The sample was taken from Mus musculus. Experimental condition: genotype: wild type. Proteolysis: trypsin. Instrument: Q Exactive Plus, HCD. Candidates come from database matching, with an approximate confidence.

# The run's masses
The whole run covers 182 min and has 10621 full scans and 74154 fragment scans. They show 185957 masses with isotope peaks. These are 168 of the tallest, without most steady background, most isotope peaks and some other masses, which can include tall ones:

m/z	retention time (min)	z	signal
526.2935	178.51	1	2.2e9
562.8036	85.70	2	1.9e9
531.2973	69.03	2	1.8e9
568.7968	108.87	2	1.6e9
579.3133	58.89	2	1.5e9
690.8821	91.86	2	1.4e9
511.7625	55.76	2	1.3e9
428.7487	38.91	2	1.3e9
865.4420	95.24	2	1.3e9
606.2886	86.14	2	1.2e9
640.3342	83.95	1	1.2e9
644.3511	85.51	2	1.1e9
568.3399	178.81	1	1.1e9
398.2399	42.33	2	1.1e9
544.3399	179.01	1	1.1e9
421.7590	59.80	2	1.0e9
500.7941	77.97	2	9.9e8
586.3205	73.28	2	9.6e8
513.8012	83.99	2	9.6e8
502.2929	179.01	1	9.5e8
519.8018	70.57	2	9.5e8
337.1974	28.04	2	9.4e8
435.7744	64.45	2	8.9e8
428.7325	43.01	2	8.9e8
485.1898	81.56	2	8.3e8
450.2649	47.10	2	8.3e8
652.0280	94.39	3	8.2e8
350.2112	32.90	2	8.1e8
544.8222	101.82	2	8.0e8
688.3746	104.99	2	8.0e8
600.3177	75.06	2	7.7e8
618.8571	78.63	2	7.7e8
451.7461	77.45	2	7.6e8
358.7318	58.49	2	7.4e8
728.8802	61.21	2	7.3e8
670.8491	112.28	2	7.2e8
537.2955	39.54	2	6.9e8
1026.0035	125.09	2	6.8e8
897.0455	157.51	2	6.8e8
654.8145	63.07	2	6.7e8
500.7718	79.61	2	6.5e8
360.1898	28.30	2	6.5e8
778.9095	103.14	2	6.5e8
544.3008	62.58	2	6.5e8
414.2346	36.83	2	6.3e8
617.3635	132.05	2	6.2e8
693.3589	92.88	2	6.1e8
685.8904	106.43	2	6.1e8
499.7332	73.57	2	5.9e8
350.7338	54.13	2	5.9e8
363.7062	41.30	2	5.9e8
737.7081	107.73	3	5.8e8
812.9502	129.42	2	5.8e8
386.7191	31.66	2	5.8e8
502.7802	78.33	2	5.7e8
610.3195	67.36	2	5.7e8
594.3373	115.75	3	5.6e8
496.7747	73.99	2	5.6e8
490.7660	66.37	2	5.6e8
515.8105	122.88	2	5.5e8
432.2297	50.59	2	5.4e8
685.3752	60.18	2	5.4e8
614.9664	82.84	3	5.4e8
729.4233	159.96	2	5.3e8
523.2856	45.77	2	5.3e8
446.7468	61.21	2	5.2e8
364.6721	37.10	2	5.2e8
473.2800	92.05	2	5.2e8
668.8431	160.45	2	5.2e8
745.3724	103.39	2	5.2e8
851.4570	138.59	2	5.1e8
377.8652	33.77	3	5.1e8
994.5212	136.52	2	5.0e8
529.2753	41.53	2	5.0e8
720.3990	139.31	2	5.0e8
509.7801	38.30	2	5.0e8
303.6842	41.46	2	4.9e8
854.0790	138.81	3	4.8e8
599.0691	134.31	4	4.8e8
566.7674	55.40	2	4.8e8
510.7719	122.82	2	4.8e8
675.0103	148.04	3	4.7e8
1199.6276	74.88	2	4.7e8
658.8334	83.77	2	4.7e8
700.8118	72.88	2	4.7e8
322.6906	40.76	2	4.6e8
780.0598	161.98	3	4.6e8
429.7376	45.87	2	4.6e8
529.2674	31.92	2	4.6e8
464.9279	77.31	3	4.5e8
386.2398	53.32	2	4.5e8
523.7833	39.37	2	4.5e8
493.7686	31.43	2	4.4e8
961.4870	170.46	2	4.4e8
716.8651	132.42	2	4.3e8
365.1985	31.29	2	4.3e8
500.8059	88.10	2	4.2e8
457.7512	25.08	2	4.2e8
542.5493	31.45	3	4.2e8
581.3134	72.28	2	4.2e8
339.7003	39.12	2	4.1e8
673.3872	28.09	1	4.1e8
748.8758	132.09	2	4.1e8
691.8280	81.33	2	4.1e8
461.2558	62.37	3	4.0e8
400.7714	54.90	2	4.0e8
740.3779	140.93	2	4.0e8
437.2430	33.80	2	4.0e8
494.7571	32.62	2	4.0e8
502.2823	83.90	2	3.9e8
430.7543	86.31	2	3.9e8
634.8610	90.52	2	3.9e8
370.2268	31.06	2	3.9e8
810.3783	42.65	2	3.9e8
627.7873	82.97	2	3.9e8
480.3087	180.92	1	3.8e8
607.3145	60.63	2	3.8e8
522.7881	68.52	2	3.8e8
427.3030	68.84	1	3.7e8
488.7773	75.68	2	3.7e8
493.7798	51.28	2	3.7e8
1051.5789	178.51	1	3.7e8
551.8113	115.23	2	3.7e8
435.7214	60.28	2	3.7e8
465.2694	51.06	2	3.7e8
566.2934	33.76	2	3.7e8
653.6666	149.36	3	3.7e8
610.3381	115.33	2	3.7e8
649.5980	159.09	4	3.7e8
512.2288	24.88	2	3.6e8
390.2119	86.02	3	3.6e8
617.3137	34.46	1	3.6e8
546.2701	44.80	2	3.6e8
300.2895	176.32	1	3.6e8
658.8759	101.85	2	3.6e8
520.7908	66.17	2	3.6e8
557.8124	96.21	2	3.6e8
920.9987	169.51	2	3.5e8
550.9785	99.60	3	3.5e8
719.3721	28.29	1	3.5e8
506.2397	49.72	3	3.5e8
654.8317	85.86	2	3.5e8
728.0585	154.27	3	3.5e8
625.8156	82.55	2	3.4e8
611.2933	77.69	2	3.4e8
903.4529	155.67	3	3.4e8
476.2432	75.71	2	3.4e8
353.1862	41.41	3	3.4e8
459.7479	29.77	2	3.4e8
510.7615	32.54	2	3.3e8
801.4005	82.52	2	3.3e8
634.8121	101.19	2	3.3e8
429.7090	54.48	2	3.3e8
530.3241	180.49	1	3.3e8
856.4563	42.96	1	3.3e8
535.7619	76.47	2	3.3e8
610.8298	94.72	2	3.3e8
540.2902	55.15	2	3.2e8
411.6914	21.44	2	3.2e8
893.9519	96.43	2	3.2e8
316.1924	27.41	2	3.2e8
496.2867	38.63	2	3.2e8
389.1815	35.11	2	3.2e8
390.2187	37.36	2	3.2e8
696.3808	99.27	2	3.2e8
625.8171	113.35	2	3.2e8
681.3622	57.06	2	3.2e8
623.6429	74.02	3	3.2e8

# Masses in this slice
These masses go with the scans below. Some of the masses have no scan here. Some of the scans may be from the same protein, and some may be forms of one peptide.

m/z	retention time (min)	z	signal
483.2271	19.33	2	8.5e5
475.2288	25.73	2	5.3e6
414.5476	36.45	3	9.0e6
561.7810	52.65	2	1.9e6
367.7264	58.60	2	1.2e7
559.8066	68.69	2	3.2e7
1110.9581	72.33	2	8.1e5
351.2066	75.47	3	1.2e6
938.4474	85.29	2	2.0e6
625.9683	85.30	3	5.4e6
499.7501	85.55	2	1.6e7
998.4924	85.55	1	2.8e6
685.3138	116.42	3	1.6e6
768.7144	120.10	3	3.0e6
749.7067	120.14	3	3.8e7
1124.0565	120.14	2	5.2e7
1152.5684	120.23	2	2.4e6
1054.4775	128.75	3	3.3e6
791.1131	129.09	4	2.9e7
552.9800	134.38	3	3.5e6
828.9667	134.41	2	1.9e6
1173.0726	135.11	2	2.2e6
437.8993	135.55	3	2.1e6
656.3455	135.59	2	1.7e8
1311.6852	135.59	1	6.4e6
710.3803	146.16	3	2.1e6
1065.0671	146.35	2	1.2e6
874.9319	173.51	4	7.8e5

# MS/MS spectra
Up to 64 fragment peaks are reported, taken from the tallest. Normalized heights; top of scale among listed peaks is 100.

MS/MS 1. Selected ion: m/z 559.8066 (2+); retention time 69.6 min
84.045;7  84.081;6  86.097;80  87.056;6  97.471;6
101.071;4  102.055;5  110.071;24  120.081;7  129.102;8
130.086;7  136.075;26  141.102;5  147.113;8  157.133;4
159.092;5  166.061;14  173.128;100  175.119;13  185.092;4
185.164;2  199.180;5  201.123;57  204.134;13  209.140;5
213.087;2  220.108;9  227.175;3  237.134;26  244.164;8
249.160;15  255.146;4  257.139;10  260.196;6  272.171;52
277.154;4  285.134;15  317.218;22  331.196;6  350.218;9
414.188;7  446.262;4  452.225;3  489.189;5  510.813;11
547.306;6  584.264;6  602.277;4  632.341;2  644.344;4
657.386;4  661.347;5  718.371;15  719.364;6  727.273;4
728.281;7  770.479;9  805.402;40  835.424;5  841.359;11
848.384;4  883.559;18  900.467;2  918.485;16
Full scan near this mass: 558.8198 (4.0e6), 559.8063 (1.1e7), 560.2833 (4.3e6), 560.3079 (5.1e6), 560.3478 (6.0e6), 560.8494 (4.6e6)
Putative peptide: LLSSGSAE[Carbamidomethyl]GLK
How sure: 40%
Alternative assignments: [Carbamidomethyl]-LLSSGSAEGLK, 10%
Too few site-determining ions to place the modification firmly.
Assignments, taking the likeliest candidate:
84.081	immonium K-NH3
86.097	immonium L/I
129.102	y1-H2O+
130.086	y1-NH3+
147.113	y1+
199.180	a2+
227.175	b2+
260.196	y2+
317.218	y3+
661.347	y6+
718.371	y7+
805.402	y8+

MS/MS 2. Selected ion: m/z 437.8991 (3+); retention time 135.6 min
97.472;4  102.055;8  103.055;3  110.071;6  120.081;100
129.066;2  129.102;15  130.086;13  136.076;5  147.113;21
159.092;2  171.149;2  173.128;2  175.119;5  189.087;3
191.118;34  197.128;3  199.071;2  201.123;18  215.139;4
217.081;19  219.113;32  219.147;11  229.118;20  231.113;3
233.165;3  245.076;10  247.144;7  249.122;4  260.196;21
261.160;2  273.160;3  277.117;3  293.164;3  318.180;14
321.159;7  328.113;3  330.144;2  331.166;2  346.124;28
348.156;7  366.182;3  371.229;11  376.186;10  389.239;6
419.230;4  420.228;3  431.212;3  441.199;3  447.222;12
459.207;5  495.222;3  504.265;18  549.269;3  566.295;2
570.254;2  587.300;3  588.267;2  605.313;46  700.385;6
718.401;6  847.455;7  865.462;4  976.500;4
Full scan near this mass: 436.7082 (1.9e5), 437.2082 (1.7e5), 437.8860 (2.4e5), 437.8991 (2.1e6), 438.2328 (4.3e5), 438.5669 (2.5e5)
Putative peptide: AFVEFLTDEIK
How sure: 99%
Alternative assignments: none found
Assignments:
102.055	immonium E
120.081	immonium F
129.102	y1-H2O+
130.086	y1-NH3+
147.113	y1+
189.087	internal TD-CO
191.118	a2+
197.128	internal LT-H2O
199.071	internal TD-H2O
201.123	internal VE-CO
215.139	internal LT
217.081	internal TD
219.113	b2+
219.147	internal FV-CO
229.118	internal VE
233.165	internal FL-CO
245.076	internal DE
247.144	internal FV
249.122	internal EF-CO
260.196	y2+
261.160	internal FL
277.117	internal EF
318.180	b3+
328.113	internal TDE-H2O
346.124	internal TDE
371.229	y3-H2O+
376.186	internal FVE
389.239	y3+
419.230	a4+
447.222	b4+
459.207	internal LTDE
504.265	y4+
587.300	y5-H2O+
605.313	y5+
700.385	y6-H2O+
718.401	y6+
847.455	y7-H2O+
865.462	y7+
976.500	y8-H2O+

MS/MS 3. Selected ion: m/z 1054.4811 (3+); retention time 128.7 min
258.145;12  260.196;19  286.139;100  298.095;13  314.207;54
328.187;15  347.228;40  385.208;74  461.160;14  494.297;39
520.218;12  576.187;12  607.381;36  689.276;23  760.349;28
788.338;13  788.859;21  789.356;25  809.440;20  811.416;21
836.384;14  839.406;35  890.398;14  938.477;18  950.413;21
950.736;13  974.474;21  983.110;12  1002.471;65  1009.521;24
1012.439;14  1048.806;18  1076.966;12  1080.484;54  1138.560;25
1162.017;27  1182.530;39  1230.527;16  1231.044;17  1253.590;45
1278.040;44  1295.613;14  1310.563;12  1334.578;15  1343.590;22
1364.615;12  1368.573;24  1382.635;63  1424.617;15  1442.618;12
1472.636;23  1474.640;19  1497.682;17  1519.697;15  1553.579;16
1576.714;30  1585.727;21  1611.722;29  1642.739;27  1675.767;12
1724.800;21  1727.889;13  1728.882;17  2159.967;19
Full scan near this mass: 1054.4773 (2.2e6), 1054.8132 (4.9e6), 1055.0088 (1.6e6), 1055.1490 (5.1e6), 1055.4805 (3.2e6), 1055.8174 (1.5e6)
Putative peptide: TLVLDC[Carbamidomethyl]HYPEDEIGHEDEAESDIFSIK
How sure: 99%
Alternative assignments: none found
Assignments:
260.196	y2+
298.095	internal C[Carbamidomethyl]H
314.207	b3+
328.187	internal VLD
347.228	y3+
461.160	internal C[Carbamidomethyl]HY
494.297	y4+
576.187	internal DC[Carbamidomethyl]HY
607.381	y5+
760.349	y13++
788.859	y14++
789.356	y14++ isotope
809.440	y7+
811.416	a7+
839.406	b7+
890.398	b15++
938.477	y8+
974.474	a8+
1002.471	b8+
1009.521	y9+
1012.439	b17++
1048.806	p-NH3+++
1076.966	b18++
1080.484	y19++
1138.560	y10+
1162.017	y20++
1253.590	y11+
1278.040	b22++
1310.563	y22++
1334.578	b23++
1343.590	b11+
1364.615	y12-H2O+
1382.635	y12+
1424.617	y24++
1442.618	b25-H2O++
1472.636	b12+
1519.697	y13+
1576.714	y14+
1585.727	b13+
1642.739	b14+
2159.967	y19+

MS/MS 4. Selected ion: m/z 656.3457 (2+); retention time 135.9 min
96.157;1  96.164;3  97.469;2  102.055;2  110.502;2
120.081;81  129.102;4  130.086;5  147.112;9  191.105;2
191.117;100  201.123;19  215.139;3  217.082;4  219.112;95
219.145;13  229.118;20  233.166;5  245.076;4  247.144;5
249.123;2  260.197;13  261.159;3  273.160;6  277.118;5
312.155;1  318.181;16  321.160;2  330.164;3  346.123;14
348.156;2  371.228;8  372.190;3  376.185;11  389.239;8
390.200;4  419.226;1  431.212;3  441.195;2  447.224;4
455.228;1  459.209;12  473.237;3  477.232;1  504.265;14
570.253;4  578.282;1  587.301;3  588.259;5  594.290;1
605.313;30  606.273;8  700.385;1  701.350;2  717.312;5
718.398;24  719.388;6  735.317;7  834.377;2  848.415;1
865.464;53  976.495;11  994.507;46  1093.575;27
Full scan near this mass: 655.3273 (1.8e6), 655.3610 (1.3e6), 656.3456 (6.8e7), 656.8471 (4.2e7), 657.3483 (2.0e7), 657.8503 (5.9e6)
Same neutral mass as scan 2, in a different charge state and at about the same time. The peaks in common include scan 2's b4+, y1+, y2+, y3+, y4+, y5+, y6+ and y7+.
Putative peptide: AFVEFLTDEIK
How sure: 99%
Alternative assignments: none found
Assignments:
102.055	immonium E
120.081	immonium F
129.102	y1-H2O+
130.086	y1-NH3+
147.112	y1+
191.117	a2+
201.123	internal VE-CO
215.139	internal LT
217.082	internal TD
219.112	b2+
229.118	internal VE
233.166	internal FL-CO
245.076	internal DE
247.144	internal FV
249.123	internal EF-CO
260.197	y2+
261.159	internal FL
277.118	internal EF
312.155	internal LTD-H2O
318.181	b3+
330.164	internal LTD
346.123	internal TDE
371.228	y3-H2O+
372.190	internal EFL-H2O
376.185	internal FVE
389.239	y3+
390.200	internal EFL
419.226	a4+
447.224	b4+
459.209	internal LTDE
477.232	internal FLTD
504.265	y4+
587.301	y5-H2O+
594.290	b5+
605.313	y5+
700.385	y6-H2O+
718.398	y6+
865.464	y7+
976.495	y8-H2O+
994.507	y8+
1093.575	y9+

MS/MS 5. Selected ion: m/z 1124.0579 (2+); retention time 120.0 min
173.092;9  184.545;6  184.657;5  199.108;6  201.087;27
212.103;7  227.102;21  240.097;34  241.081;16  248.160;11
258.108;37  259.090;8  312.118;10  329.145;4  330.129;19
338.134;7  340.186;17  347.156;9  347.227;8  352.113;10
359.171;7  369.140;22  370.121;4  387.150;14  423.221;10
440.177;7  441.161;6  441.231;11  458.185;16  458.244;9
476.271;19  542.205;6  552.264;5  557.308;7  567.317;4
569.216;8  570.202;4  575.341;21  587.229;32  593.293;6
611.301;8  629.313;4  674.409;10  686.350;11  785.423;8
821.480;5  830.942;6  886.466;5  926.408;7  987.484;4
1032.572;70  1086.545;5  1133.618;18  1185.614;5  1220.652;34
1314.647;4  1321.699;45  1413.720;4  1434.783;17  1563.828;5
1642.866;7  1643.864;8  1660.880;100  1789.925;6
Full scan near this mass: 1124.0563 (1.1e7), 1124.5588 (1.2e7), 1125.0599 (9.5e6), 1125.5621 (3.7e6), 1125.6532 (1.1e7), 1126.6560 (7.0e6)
Putative peptide: AEEQEPELTSTPNFVVEVTK
How sure: 99%
Alternative assignments: none found
Assignments:
173.092	a2+
199.108	internal TP
201.087	b2+
212.103	internal PN
227.102	internal EP
240.097	internal EQ-H2O
241.081	internal EE-H2O
248.160	y2+
258.108	internal EQ
259.090	internal EE
312.118	b3-H2O+
330.129	b3+
340.186	internal PEL
347.227	y3+
359.171	internal PNF
369.140	internal EEQ-H2O
387.150	internal EEQ
440.177	b4-H2O+
441.161	b4-NH3+
441.231	internal PELT
458.185	b4+
476.271	y4+
557.308	internal PNFVV
567.317	y10++
569.216	b5-H2O+
570.202	b5-NH3+
575.341	y5+
587.229	b5+
629.313	internal PELTST
674.409	y6+
686.350	internal PNFVVE
821.480	y7+
830.942	y15++
886.466	y16-H2O++
926.408	b8+
1032.572	y9+
1133.618	y10+
1220.652	y11+
1321.699	y12+
1434.783	y13+
1563.828	y14+
1642.866	y15-H2O+
1643.864	y15-NH3+
1660.880	y15+
1789.925	y16+

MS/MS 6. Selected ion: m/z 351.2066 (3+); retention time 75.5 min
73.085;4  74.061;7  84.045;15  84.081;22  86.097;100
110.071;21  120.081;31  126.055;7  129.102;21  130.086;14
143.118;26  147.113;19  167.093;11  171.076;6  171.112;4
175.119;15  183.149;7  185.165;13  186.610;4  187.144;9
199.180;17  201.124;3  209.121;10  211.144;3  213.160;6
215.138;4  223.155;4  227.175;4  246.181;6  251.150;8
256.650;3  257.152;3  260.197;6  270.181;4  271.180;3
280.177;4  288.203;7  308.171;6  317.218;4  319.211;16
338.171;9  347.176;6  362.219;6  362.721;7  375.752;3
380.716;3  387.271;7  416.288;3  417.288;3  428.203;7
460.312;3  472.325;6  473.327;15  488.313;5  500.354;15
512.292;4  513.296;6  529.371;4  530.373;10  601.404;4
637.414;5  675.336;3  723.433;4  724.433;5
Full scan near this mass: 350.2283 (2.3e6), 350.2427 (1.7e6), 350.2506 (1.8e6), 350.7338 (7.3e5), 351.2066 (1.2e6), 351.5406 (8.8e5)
Putative peptide: HLH[Carbamidomethyl]FTLVK
How sure: 30%
Alternative assignments: H[Carbamidomethyl]LHFTLVK, 25%; [Carbamidomethyl]-HLHFTLVK, 15%
Too few site-determining ions to place the modification firmly.
Assignments, taking the likeliest candidate:
74.061	y1++
84.081	immonium K-NH3
86.097	immonium L/I
110.071	immonium H
120.081	immonium F
129.102	y1-H2O+
130.086	y1-NH3+
147.113	y1+
223.155	a2+
246.181	y2+
251.150	b2+
338.171	b5-H2O++
347.176	b5++
460.312	y4+
675.336	b5-H2O+

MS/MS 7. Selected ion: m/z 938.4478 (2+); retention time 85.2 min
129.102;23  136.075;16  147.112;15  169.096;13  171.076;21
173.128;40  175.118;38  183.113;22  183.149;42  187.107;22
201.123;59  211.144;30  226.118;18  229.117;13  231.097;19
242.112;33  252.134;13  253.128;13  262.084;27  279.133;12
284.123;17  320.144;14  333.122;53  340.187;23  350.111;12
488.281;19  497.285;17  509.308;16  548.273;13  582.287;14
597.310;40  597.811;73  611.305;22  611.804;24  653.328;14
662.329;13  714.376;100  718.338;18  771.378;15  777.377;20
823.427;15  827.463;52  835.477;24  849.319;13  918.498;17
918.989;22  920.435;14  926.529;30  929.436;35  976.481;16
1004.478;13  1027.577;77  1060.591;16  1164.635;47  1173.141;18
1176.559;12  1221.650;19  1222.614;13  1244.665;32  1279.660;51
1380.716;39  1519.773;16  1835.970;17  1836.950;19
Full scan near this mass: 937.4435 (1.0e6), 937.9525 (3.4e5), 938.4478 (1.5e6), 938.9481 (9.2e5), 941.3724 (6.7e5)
Putative peptide: TC[Carbamidomethyl]AYTN[Deamidated]HTVLPEALER
How sure: 99%
Alternative assignments: none found
Assignments:
136.075	immonium Y
175.118	y1+
262.084	b2+
333.122	b3+
340.187	internal LPE
488.281	y4+
714.376	y6+
827.463	y7+
849.319	b7+
926.529	y8+
929.436	p-H2O++
1027.577	y9+
1164.635	y10+
1279.660	y11+
1380.716	y12+

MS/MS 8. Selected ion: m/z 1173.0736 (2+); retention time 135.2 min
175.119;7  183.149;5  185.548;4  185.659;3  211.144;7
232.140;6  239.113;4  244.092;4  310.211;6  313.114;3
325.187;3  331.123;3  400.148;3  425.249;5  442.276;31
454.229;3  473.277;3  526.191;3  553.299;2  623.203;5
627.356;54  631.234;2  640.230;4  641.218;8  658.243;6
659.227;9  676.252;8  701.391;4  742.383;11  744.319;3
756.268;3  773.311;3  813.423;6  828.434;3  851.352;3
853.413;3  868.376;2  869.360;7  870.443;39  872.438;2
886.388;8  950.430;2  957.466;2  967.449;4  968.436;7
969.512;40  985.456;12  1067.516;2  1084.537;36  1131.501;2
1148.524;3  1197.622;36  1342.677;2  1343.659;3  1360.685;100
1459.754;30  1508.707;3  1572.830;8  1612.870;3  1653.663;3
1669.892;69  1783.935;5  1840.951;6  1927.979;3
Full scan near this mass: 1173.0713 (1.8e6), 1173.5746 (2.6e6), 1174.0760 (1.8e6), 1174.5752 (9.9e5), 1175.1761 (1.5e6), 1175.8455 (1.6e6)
Putative peptide: GAN[Deamidated]SSSGNPLVYLDVGADGQPLGR
How sure: 95%
Alternative assignments: none found
Assignments:
175.119	y1+
183.149	internal PL-CO
211.144	internal PL
232.140	y2+
244.092	b3+
310.211	internal PLV
313.114	b4-H2O+
325.187	internal NPL
331.123	b4+
400.148	b5-H2O+
425.249	y4-NH3+
442.276	y4+
473.277	internal PLVY
627.356	y6+
658.243	b8-H2O+
659.227	b8-NH3+
676.252	b8+
742.383	y7+
773.311	b9+
813.423	y8+
853.413	y9-NH3+
868.376	b10-H2O+
869.360	b10-NH3+
870.443	y9+
886.388	b10+
957.466	a11+
967.449	b11-H2O+
968.436	b11-NH3+
969.512	y10+
985.456	b11+
1067.516	y11-NH3+
1084.537	y11+
1131.501	b12-NH3+
1148.524	b12+
1197.622	y12+
1342.677	y13-H2O+
1343.659	y13-NH3+
1360.685	y13+
1459.754	y14+
1572.830	y15+
1669.892	y16+
1783.935	y17+
1840.951	y18+
1927.979	y19+

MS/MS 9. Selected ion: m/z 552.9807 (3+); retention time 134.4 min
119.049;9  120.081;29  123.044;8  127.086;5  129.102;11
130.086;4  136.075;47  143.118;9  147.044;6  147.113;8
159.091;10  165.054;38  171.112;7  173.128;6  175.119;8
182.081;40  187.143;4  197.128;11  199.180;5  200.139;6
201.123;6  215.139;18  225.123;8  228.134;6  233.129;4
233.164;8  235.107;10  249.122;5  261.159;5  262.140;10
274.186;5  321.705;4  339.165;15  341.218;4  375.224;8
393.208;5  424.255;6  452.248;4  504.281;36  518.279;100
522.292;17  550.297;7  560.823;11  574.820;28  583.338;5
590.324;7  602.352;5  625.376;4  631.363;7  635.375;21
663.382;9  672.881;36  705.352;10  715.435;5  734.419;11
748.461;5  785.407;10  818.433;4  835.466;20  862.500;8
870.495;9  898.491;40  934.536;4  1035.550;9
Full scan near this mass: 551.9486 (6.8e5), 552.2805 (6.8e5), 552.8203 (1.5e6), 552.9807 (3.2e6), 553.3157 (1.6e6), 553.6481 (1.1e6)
Putative peptide: RQLLNC[Carbamidomethyl]LHIITLY
How sure: 99%
Alternative assignments: none found
Assignments:
136.075	immonium Y
182.081	y1+
341.218	internal LLN
393.208	b6++
518.279	b8++
574.820	b9++
625.376	b5+
631.363	b10++
672.881	b11-H2O++
785.407	b6+
870.495	a7+
898.491	b7+
1035.550	b8+

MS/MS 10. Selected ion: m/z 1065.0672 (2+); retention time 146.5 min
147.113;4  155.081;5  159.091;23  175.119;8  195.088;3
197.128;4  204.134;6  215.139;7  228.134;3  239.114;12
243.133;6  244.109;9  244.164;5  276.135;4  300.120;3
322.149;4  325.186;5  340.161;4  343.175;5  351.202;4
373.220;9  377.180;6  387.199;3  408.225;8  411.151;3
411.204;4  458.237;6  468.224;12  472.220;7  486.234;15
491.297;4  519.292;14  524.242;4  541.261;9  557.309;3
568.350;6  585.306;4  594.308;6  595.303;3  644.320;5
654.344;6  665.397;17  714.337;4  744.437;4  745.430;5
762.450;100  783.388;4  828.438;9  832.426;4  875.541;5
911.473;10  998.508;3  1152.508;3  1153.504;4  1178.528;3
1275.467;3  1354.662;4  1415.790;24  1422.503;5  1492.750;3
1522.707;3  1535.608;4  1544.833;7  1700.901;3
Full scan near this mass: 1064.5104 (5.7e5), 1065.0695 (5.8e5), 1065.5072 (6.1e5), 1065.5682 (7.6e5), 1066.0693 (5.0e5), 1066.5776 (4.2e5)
Putative peptide: EIWGVEPSDLQIPPPNLPK
How sure: 99%
Alternative assignments: none found
Assignments:
147.113	y1+
159.091	immonium W
215.139	a2+
228.134	internal NL
243.133	b2+
244.109	internal WG
244.164	y2+
300.120	internal PSD
325.186	internal PNL
343.175	internal WGV
411.204	b3-H2O+
458.237	a4+
468.224	b4-H2O+
472.220	internal WGVE
486.234	b4+
519.292	internal PPPNL
541.261	internal PSDLQ
557.309	a5+
568.350	y5+
585.306	b5+
654.344	internal PSDLQI
665.397	y6+
714.337	b6+
745.430	y7-NH3+
762.450	y7+
875.541	y8+
1415.790	y13+
1544.833	y14+
1700.901	y16+

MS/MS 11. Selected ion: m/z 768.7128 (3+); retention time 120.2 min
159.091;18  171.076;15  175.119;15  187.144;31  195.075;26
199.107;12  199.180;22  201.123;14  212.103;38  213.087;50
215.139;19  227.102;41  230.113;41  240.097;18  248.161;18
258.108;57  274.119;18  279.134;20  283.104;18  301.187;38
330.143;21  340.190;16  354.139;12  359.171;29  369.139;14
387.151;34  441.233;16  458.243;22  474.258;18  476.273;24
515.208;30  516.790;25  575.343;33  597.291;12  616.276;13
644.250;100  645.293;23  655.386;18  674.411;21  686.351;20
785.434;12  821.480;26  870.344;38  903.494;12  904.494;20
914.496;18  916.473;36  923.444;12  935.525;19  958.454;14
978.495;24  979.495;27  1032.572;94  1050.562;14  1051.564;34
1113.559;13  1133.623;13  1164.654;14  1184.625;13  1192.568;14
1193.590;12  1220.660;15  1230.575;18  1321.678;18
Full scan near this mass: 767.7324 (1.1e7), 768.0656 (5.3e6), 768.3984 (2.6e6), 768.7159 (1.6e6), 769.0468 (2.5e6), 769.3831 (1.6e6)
Compared with scan 5, the neutral mass is about 57.02 Da heavier. Shared peaks include scan 5's y4+, y5+, y6+, y7+, y9+, y10+, y11+ and y12+. Moved by the same mass: that scan's b2+ to 258.108, b3+ to 387.151, b4+ to 515.208, b5+ to 644.250.
Putative peptide: [Carbamidomethyl]-AEEQEPELTSTPNFVVEVTK
How sure: 75%
Alternative assignments: none found
Assignments:
187.144	internal LT-CO
199.107	internal TP
201.123	internal VT
212.103	internal PN
215.139	internal LT
227.102	internal EP
230.113	a2+
240.097	b2-H2O+
248.161	y2+
258.108	b2+
359.171	internal PNF
369.139	b3-H2O+
387.151	b3+
441.233	internal PELT
458.243	internal PNFV
476.273	y4+
515.208	b4+
516.790	y9++
575.343	y5+
644.250	b5+
674.411	y6+
686.351	internal PNFVVE
821.480	y7+
870.344	b7+
935.525	y8+
1032.572	y9+
1133.623	y10+
1220.660	y11+
1321.678	y12+

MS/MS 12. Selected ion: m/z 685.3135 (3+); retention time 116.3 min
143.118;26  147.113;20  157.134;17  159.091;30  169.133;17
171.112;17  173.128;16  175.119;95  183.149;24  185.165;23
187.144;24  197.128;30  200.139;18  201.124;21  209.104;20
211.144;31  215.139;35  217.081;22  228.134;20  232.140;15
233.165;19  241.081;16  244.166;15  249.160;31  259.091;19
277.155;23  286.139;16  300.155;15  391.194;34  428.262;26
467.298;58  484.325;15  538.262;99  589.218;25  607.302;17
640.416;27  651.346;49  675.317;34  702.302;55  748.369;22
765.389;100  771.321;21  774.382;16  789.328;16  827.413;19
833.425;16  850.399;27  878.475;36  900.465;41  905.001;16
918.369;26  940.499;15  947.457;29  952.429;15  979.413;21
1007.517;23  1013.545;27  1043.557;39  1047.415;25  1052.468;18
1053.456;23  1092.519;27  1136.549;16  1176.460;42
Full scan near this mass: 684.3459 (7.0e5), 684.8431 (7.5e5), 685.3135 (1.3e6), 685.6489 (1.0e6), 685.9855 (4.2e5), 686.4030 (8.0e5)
Putative peptide: AHGC[Carbamidomethyl]YLSEEELNIFSER
How sure: 99%
Alternative assignments: none found
Assignments:
175.119	y1+
209.104	b2+
391.194	y3+
538.262	y4+
589.218	b5+
651.346	y5+
702.302	b6+
748.369	y6-NH3+
765.389	y6+
771.321	b7-H2O+
789.328	b7+
878.475	y7+
918.369	b8+
1007.517	y8+
1047.415	b9+
1136.549	y9+
1176.460	b10+

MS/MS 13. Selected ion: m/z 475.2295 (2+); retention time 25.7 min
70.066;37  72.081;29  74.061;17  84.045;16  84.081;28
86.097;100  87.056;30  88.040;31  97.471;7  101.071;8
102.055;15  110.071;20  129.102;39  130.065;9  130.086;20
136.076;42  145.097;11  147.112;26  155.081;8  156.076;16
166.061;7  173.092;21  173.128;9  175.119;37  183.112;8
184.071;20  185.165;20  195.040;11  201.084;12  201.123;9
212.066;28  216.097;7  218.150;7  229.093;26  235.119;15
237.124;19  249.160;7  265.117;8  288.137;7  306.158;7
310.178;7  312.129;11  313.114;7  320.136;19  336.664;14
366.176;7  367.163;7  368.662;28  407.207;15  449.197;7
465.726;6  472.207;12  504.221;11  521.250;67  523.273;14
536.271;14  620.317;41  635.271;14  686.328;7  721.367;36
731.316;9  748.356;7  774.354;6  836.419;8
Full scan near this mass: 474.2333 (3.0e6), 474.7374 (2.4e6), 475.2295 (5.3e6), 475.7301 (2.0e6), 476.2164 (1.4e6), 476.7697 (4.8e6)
Putative peptide: NNTVNTMR
How sure: 99%
Alternative assignments: none found
Assignments:
72.081	immonium V
74.061	immonium T
87.056	a1+
175.119	y1+
212.066	b2-NH3+
229.093	b2+
306.158	y2+
312.129	b3-H2O+
313.114	b3-NH3+
407.207	y3+
504.221	y4-NH3+
521.250	y4+
620.317	y5+
721.367	y6+

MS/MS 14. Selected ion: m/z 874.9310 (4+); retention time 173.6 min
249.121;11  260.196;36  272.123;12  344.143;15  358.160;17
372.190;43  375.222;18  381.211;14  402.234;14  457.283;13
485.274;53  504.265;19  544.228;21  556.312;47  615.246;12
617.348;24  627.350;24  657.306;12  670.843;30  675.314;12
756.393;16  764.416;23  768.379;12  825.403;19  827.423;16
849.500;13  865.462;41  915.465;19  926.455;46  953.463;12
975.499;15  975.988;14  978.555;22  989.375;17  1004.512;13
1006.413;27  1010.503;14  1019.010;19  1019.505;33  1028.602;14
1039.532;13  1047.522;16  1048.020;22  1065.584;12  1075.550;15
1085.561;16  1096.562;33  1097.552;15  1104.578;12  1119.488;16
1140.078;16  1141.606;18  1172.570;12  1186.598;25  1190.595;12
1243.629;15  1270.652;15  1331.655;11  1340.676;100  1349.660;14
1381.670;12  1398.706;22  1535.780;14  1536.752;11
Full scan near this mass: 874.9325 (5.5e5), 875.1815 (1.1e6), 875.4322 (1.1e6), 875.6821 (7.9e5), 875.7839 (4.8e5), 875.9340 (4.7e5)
Putative peptide: [Carbamidomethyl]-GVDNTFADELVELSTALEHQEYITFLEDLK
How sure: 15%
Alternative assignments: GVDNTFAD[Carbamidomethyl]ELVELSTALEHQEYITFLEDLK, 5%; GVDNTFADE[Carbamidomethyl]LVELSTALEHQEYITFLEDLK, 5%
Too few site-determining ions to place the modification firmly.
Assignments, taking the likeliest candidate:
260.196	y2+
358.160	internal DEL
375.222	y3+
504.265	y4+
544.228	b5+
617.348	y5+
764.416	y6+
768.379	y12++
865.462	y7+
975.499	y16++
978.555	y8+
989.375	b9-NH3+
1006.413	b9+
1010.503	y17-NH3++
1019.010	y17++
1019.505	y17++ isotope
1075.550	y18++
1119.488	b10+
1140.078	y19++
1141.606	y9+
1270.652	y10+
1381.670	y11-NH3+
1398.706	y11+
1535.780	y12+

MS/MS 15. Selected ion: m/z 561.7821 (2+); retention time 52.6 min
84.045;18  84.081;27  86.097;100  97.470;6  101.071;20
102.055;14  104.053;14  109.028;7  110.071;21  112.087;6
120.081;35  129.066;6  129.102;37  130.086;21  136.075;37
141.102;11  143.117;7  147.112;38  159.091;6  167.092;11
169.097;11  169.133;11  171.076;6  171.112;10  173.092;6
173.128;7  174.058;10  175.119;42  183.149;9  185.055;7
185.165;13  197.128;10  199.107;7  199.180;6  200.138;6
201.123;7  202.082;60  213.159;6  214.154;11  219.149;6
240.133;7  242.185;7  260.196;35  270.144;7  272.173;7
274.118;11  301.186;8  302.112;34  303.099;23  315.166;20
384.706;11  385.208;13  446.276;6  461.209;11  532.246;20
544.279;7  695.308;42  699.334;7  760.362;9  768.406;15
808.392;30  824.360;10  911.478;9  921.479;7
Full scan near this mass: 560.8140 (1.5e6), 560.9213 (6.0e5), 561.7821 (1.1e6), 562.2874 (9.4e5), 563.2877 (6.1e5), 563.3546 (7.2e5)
Putative peptide: SNILYAGNDR
How sure: 99%
Alternative assignments: none found
Assignments:
86.097	immonium L/I
112.087	immonium R-NH3
136.075	immonium Y
175.119	y1+
185.055	b2-NH3+
202.082	b2+
315.166	b3+
461.209	y4+
532.246	y5+
695.308	y6+
808.392	y7+
921.479	y8+

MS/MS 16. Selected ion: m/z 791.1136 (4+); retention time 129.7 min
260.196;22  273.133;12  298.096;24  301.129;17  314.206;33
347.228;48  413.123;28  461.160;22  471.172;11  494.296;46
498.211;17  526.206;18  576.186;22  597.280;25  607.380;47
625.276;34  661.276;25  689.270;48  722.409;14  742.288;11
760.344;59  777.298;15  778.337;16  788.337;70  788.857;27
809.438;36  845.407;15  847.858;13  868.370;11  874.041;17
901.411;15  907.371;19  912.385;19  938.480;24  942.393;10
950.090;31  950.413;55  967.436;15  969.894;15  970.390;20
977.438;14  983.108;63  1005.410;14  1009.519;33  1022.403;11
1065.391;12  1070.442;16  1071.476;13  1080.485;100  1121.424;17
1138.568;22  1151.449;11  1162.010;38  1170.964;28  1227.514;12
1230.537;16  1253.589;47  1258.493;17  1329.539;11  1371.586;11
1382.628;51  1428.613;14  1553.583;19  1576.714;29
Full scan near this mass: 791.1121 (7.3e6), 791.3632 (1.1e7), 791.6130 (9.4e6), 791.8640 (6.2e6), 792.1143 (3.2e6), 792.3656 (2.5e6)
Same neutral mass as scan 3, in a different charge state. The peaks in common include scan 3's y10+, y11+, y12+, y13++, y14+, y14++, y19++ and y20++.
Putative peptide: TLVLDC[Carbamidomethyl]HYPEDEIGHEDEAESDIFSIK
How sure: 99%
Alternative assignments: none found
Assignments:
260.196	y2+
273.133	internal HY-CO
298.096	internal C[Carbamidomethyl]H
301.129	internal HY
314.206	b3+
347.228	y3+
413.123	internal DC[Carbamidomethyl]H
461.160	internal C[Carbamidomethyl]HY
471.172	internal PEDE
494.296	y4+
526.206	internal LDC[Carbamidomethyl]H
576.186	internal DC[Carbamidomethyl]HY
607.380	y5+
722.409	y6+
760.344	y13++
788.857	y14++
809.438	y7+
845.407	y15++
874.041	y22+++
901.411	y16-NH3++
912.385	y23+++
938.480	y8+
967.436	y17++
983.108	y25+++
1009.519	y9+
1071.476	y19-H2O++
1080.485	y19++
1138.568	y10+
1162.010	y20++
1230.537	y21++
1253.589	y11+
1382.628	y12+
1576.714	y14+

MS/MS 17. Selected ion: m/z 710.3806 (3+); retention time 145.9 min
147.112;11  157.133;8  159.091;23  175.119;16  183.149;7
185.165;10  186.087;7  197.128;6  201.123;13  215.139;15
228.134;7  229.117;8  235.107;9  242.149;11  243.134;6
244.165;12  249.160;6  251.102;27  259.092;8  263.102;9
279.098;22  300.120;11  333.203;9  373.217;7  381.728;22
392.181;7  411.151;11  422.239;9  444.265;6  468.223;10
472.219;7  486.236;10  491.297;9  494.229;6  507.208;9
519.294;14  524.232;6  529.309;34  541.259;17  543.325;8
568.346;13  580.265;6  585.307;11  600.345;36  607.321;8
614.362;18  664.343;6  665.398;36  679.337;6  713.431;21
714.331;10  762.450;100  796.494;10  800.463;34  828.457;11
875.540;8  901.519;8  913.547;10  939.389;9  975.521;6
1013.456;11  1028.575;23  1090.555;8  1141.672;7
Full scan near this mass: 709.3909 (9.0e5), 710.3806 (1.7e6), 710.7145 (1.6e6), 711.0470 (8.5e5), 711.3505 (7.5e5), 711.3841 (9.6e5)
The same neutral mass as scan 10, in a different charge state. Recurring here: scan 10's b4+, b5+, y1+, y2+, y5+, y6+, y7+ and y8+.
Putative peptide: EIWGVEPSDLQIPPPNLPK
How sure: 99%
Alternative assignments: none found
Assignments:
147.112	y1+
159.091	immonium W
215.139	a2+
243.134	b2+
244.165	y2+
300.120	internal PSD
333.203	y6++
373.217	y7-NH3++
381.728	y7++
422.239	internal PPNL
468.223	b4-H2O+
472.219	internal WGVE
486.236	b4+
519.294	internal PPPNL
541.259	internal PSDLQ
568.346	y5+
585.307	b5+
665.398	y6+
762.450	y7+
875.540	y8+
1013.456	b9+

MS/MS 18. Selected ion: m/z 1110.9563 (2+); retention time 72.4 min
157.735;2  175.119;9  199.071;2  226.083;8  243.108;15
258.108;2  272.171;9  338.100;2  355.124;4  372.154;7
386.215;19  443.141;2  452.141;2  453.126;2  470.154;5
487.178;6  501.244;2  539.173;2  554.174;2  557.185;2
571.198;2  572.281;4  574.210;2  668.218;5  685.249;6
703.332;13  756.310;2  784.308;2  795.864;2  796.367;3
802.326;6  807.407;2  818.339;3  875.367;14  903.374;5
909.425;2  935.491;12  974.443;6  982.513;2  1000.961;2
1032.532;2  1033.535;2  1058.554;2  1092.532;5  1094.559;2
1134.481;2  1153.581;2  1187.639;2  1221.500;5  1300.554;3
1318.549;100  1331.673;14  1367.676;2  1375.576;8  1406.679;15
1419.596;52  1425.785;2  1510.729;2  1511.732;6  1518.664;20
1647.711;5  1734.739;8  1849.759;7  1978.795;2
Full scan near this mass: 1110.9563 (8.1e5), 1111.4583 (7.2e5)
Putative peptide: NQEDSEVTPSC[Carbamidomethyl]VGDMADNPR
How sure: 99%
Alternative assignments: none found
Assignments:
175.119	y1+
226.083	b2-NH3+
243.108	b2+
258.108	internal QE
272.171	y2+
355.124	b3-NH3+
372.154	b3+
386.215	y3+
470.154	b4-NH3+
487.178	b4+
501.244	y4+
557.185	b5-NH3+
572.281	y5+
574.210	b5+
685.249	b6-H2O+
784.308	b7-H2O+
802.326	b7+
818.339	y7+
875.367	y8+
903.374	b8+
974.443	y9+
1134.481	y10+
1221.500	y11+
1300.554	y12-H2O+
1318.549	y12+
1419.596	y13+
1518.664	y14+
1647.711	y15+
1734.739	y16+
1849.759	y17+
1978.795	y18+

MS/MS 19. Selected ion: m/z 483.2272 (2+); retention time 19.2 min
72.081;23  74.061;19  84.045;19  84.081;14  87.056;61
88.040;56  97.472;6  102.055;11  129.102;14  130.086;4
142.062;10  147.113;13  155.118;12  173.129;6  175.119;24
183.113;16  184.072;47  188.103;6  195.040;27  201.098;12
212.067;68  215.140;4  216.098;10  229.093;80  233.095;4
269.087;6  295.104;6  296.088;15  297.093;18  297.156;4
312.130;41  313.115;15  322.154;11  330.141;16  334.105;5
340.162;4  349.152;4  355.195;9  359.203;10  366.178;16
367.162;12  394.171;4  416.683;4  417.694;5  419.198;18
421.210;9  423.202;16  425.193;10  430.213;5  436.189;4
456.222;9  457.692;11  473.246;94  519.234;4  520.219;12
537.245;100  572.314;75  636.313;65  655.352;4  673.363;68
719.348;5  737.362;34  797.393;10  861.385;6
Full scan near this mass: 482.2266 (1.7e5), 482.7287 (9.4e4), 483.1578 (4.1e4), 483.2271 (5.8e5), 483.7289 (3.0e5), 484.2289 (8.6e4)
Against scan 13, the neutral mass is about 16.00 Da heavier. Shared peaks include scan 13's b2+ and y1+. Moved by the same mass: scan 13's y2+ to 322.154, y3+ to 423.202, y4+ to 537.245, y5+ to 636.313, y6+ to 737.362.
Putative peptide: NNTVNTM[Oxidation]R
How sure: 99%
Alternative assignments: none found
Assignments:
72.081	immonium V
74.061	immonium T
87.056	a1+
175.119	y1+
188.103	internal NT-CO
201.098	a2+
212.067	b2-NH3+
216.098	internal NT
229.093	b2+
312.130	b3-H2O+
313.115	b3-NH3+
322.154	y2+
330.141	b3+
359.203	y3-CH4SO+
417.694	y7-NH3++
423.202	y3+
473.246	y4-CH4SO+
519.234	y4-H2O+
520.219	y4-NH3+
537.245	y4+
572.314	y5-CH4SO+
636.313	y5+
673.363	y6-CH4SO+
719.348	y6-H2O+
737.362	y6+

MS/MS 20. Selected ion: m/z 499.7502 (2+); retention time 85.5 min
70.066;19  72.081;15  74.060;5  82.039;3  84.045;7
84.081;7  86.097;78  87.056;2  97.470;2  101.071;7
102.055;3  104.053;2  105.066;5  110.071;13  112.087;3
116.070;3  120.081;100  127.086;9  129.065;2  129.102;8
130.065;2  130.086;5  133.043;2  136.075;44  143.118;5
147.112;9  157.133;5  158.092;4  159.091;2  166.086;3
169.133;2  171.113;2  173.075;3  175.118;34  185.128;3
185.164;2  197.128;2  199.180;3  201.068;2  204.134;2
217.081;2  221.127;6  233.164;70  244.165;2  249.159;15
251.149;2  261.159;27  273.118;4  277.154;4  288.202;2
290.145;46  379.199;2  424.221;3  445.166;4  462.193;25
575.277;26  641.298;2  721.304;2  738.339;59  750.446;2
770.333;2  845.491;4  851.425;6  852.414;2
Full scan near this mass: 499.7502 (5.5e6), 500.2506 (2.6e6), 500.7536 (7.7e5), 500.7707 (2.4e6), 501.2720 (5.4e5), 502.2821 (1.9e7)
Putative peptide: FLYLGDDR
How sure: 99%
Alternative assignments: none found
Assignments:
86.097	immonium L/I
112.087	immonium R-NH3
120.081	immonium F
136.075	immonium Y
143.118	internal LG-CO
158.092	y1-NH3+
171.113	internal LG
175.118	y1+
233.164	a2+
249.159	internal LY-CO
261.159	b2+
273.118	y2-NH3+
277.154	internal LY
290.145	y2+
424.221	b3+
445.166	y4-NH3+
462.193	y4+
575.277	y5+
738.339	y6+
851.425	y7+

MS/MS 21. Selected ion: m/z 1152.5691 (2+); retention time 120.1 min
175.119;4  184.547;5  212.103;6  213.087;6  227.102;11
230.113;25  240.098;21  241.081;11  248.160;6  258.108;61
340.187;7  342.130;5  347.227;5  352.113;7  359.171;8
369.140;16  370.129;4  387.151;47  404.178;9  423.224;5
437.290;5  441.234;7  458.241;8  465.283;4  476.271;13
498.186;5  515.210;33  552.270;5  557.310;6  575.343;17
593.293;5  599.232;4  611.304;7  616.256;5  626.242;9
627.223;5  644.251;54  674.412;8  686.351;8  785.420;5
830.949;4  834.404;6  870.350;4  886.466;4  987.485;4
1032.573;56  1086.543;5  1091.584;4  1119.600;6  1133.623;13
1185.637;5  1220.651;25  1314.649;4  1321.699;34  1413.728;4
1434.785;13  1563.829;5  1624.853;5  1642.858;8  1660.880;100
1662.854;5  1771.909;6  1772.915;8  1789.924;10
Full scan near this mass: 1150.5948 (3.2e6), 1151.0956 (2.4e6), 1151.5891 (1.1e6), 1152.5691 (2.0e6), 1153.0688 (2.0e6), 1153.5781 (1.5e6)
Putative peptide: [Carbamidomethyl]-AEEQEPELTSTPNFVVEVTK
How sure: 45%
Alternative assignments: AE[Carbamidomethyl]EQEPELTSTPNFVVEVTK, 20%
Too few site-determining ions to place the modification firmly.
Assignments, taking the likeliest candidate:
212.103	internal PN
227.102	internal EP
230.113	a2+
240.098	b2-H2O+
248.160	y2+
258.108	b2+
340.187	internal PEL
347.227	y3+
359.171	internal PNF
369.140	b3-H2O+
387.151	b3+
441.234	internal PELT
458.241	internal PNFV
476.271	y4+
498.186	b4-NH3+
515.210	b4+
557.310	internal PNFVV
575.343	y5+
616.256	a5+
626.242	b5-H2O+
627.223	b5-NH3+
644.251	b5+
674.412	y6+
686.351	internal PNFVVE
830.949	y15++
870.350	b7+
886.466	y16-H2O++
1032.573	y9+
1133.623	y10+
1220.651	y11+
1321.699	y12+
1434.785	y13+
1563.829	y14+
1642.858	y15-H2O+
1660.880	y15+
1771.909	y16-H2O+
1772.915	y16-H2O+ isotope
1789.924	y16+

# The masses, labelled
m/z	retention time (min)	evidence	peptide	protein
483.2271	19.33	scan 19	NNTVNTM[Oxidation]R	Pygb (or a close relative)
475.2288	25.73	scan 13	NNTVNTMR	Pygb (or a close relative)
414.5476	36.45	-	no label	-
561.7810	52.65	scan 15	SNILYAGNDR	Iglon5
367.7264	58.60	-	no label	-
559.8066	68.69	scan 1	LLSSGSAE[Carbamidomethyl]GLK (only a guess)	Iglon5, if the peptide is right
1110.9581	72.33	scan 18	NQEDSEVTPSC[Carbamidomethyl]VGDMADNPR	Septin9
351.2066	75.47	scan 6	HLH[Carbamidomethyl]FTLVK (only a guess)	Pygb (or a close relative), if the peptide is right
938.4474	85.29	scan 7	TC[Carbamidomethyl]AYTN[Deamidated]HTVLPEALER	Pygb (or a close relative)
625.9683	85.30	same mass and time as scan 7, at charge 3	TC[Carbamidomethyl]AYTN[Deamidated]HTVLPEALER	Pygb (or a close relative)
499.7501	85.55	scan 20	FLYLGDDR	Gda
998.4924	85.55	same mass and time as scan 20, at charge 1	FLYLGDDR	Gda
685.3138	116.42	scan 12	AHGC[Carbamidomethyl]YLSEEELNIFSER	Gda
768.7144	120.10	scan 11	[Carbamidomethyl]-AEEQEPELTSTPNFVVEVTK (uncertain)	a variant or close relative of C1qbp, if the peptide is right
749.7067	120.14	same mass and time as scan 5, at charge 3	AEEQEPELTSTPNFVVEVTK	a variant or close relative of C1qbp
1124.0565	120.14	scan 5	AEEQEPELTSTPNFVVEVTK	a variant or close relative of C1qbp
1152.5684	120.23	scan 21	[Carbamidomethyl]-AEEQEPELTSTPNFVVEVTK (only a guess)	a variant or close relative of C1qbp, if the peptide is right
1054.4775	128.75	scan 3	TLVLDC[Carbamidomethyl]HYPEDEIGHEDEAESDIFSIK	C1qbp
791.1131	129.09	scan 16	TLVLDC[Carbamidomethyl]HYPEDEIGHEDEAESDIFSIK	C1qbp
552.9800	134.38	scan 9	RQLLNC[Carbamidomethyl]LHIITLY	Pygb (or a close relative)
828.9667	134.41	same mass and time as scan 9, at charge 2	RQLLNC[Carbamidomethyl]LHIITLY	Pygb (or a close relative)
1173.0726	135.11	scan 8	GAN[Deamidated]SSSGNPLVYLDVGADGQPLGR	Ppif
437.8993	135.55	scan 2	AFVEFLTDEIK	C1qbp
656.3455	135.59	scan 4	AFVEFLTDEIK	C1qbp
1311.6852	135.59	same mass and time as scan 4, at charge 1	AFVEFLTDEIK	C1qbp
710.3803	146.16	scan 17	EIWGVEPSDLQIPPPNLPK	Pygb
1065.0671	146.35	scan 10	EIWGVEPSDLQIPPPNLPK	Pygb
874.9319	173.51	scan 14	[Carbamidomethyl]-GVDNTFADELVELSTALEHQEYITFLEDLK (only a guess)	C1qbp, if the peptide is right

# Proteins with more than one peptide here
- Scans 2, 3, 4, 5 and 16: 3 peptides of Complement component 1 Q subcomponent-binding protein, mitochondrial (C1qbp, O35658) or of its close relatives. Scans 11, 14 and 21 may belong here too.
- Scans 7, 9, 10, 13, 17 and 19: 4 peptides of Glycogen phosphorylase, brain form (Pygb, Q8CI94). These scans cover residues 236-243, 372-387, 576-588 and 824-842 of its 843 residues. 3 of the peptides could also come from a close relative. Scan 6 may belong here too.
- Scans 12 and 20: 2 peptides of Guanine deaminase (Gda, Q9R111). These scans cover residues 278-294 and 428-435 of its 454 residues.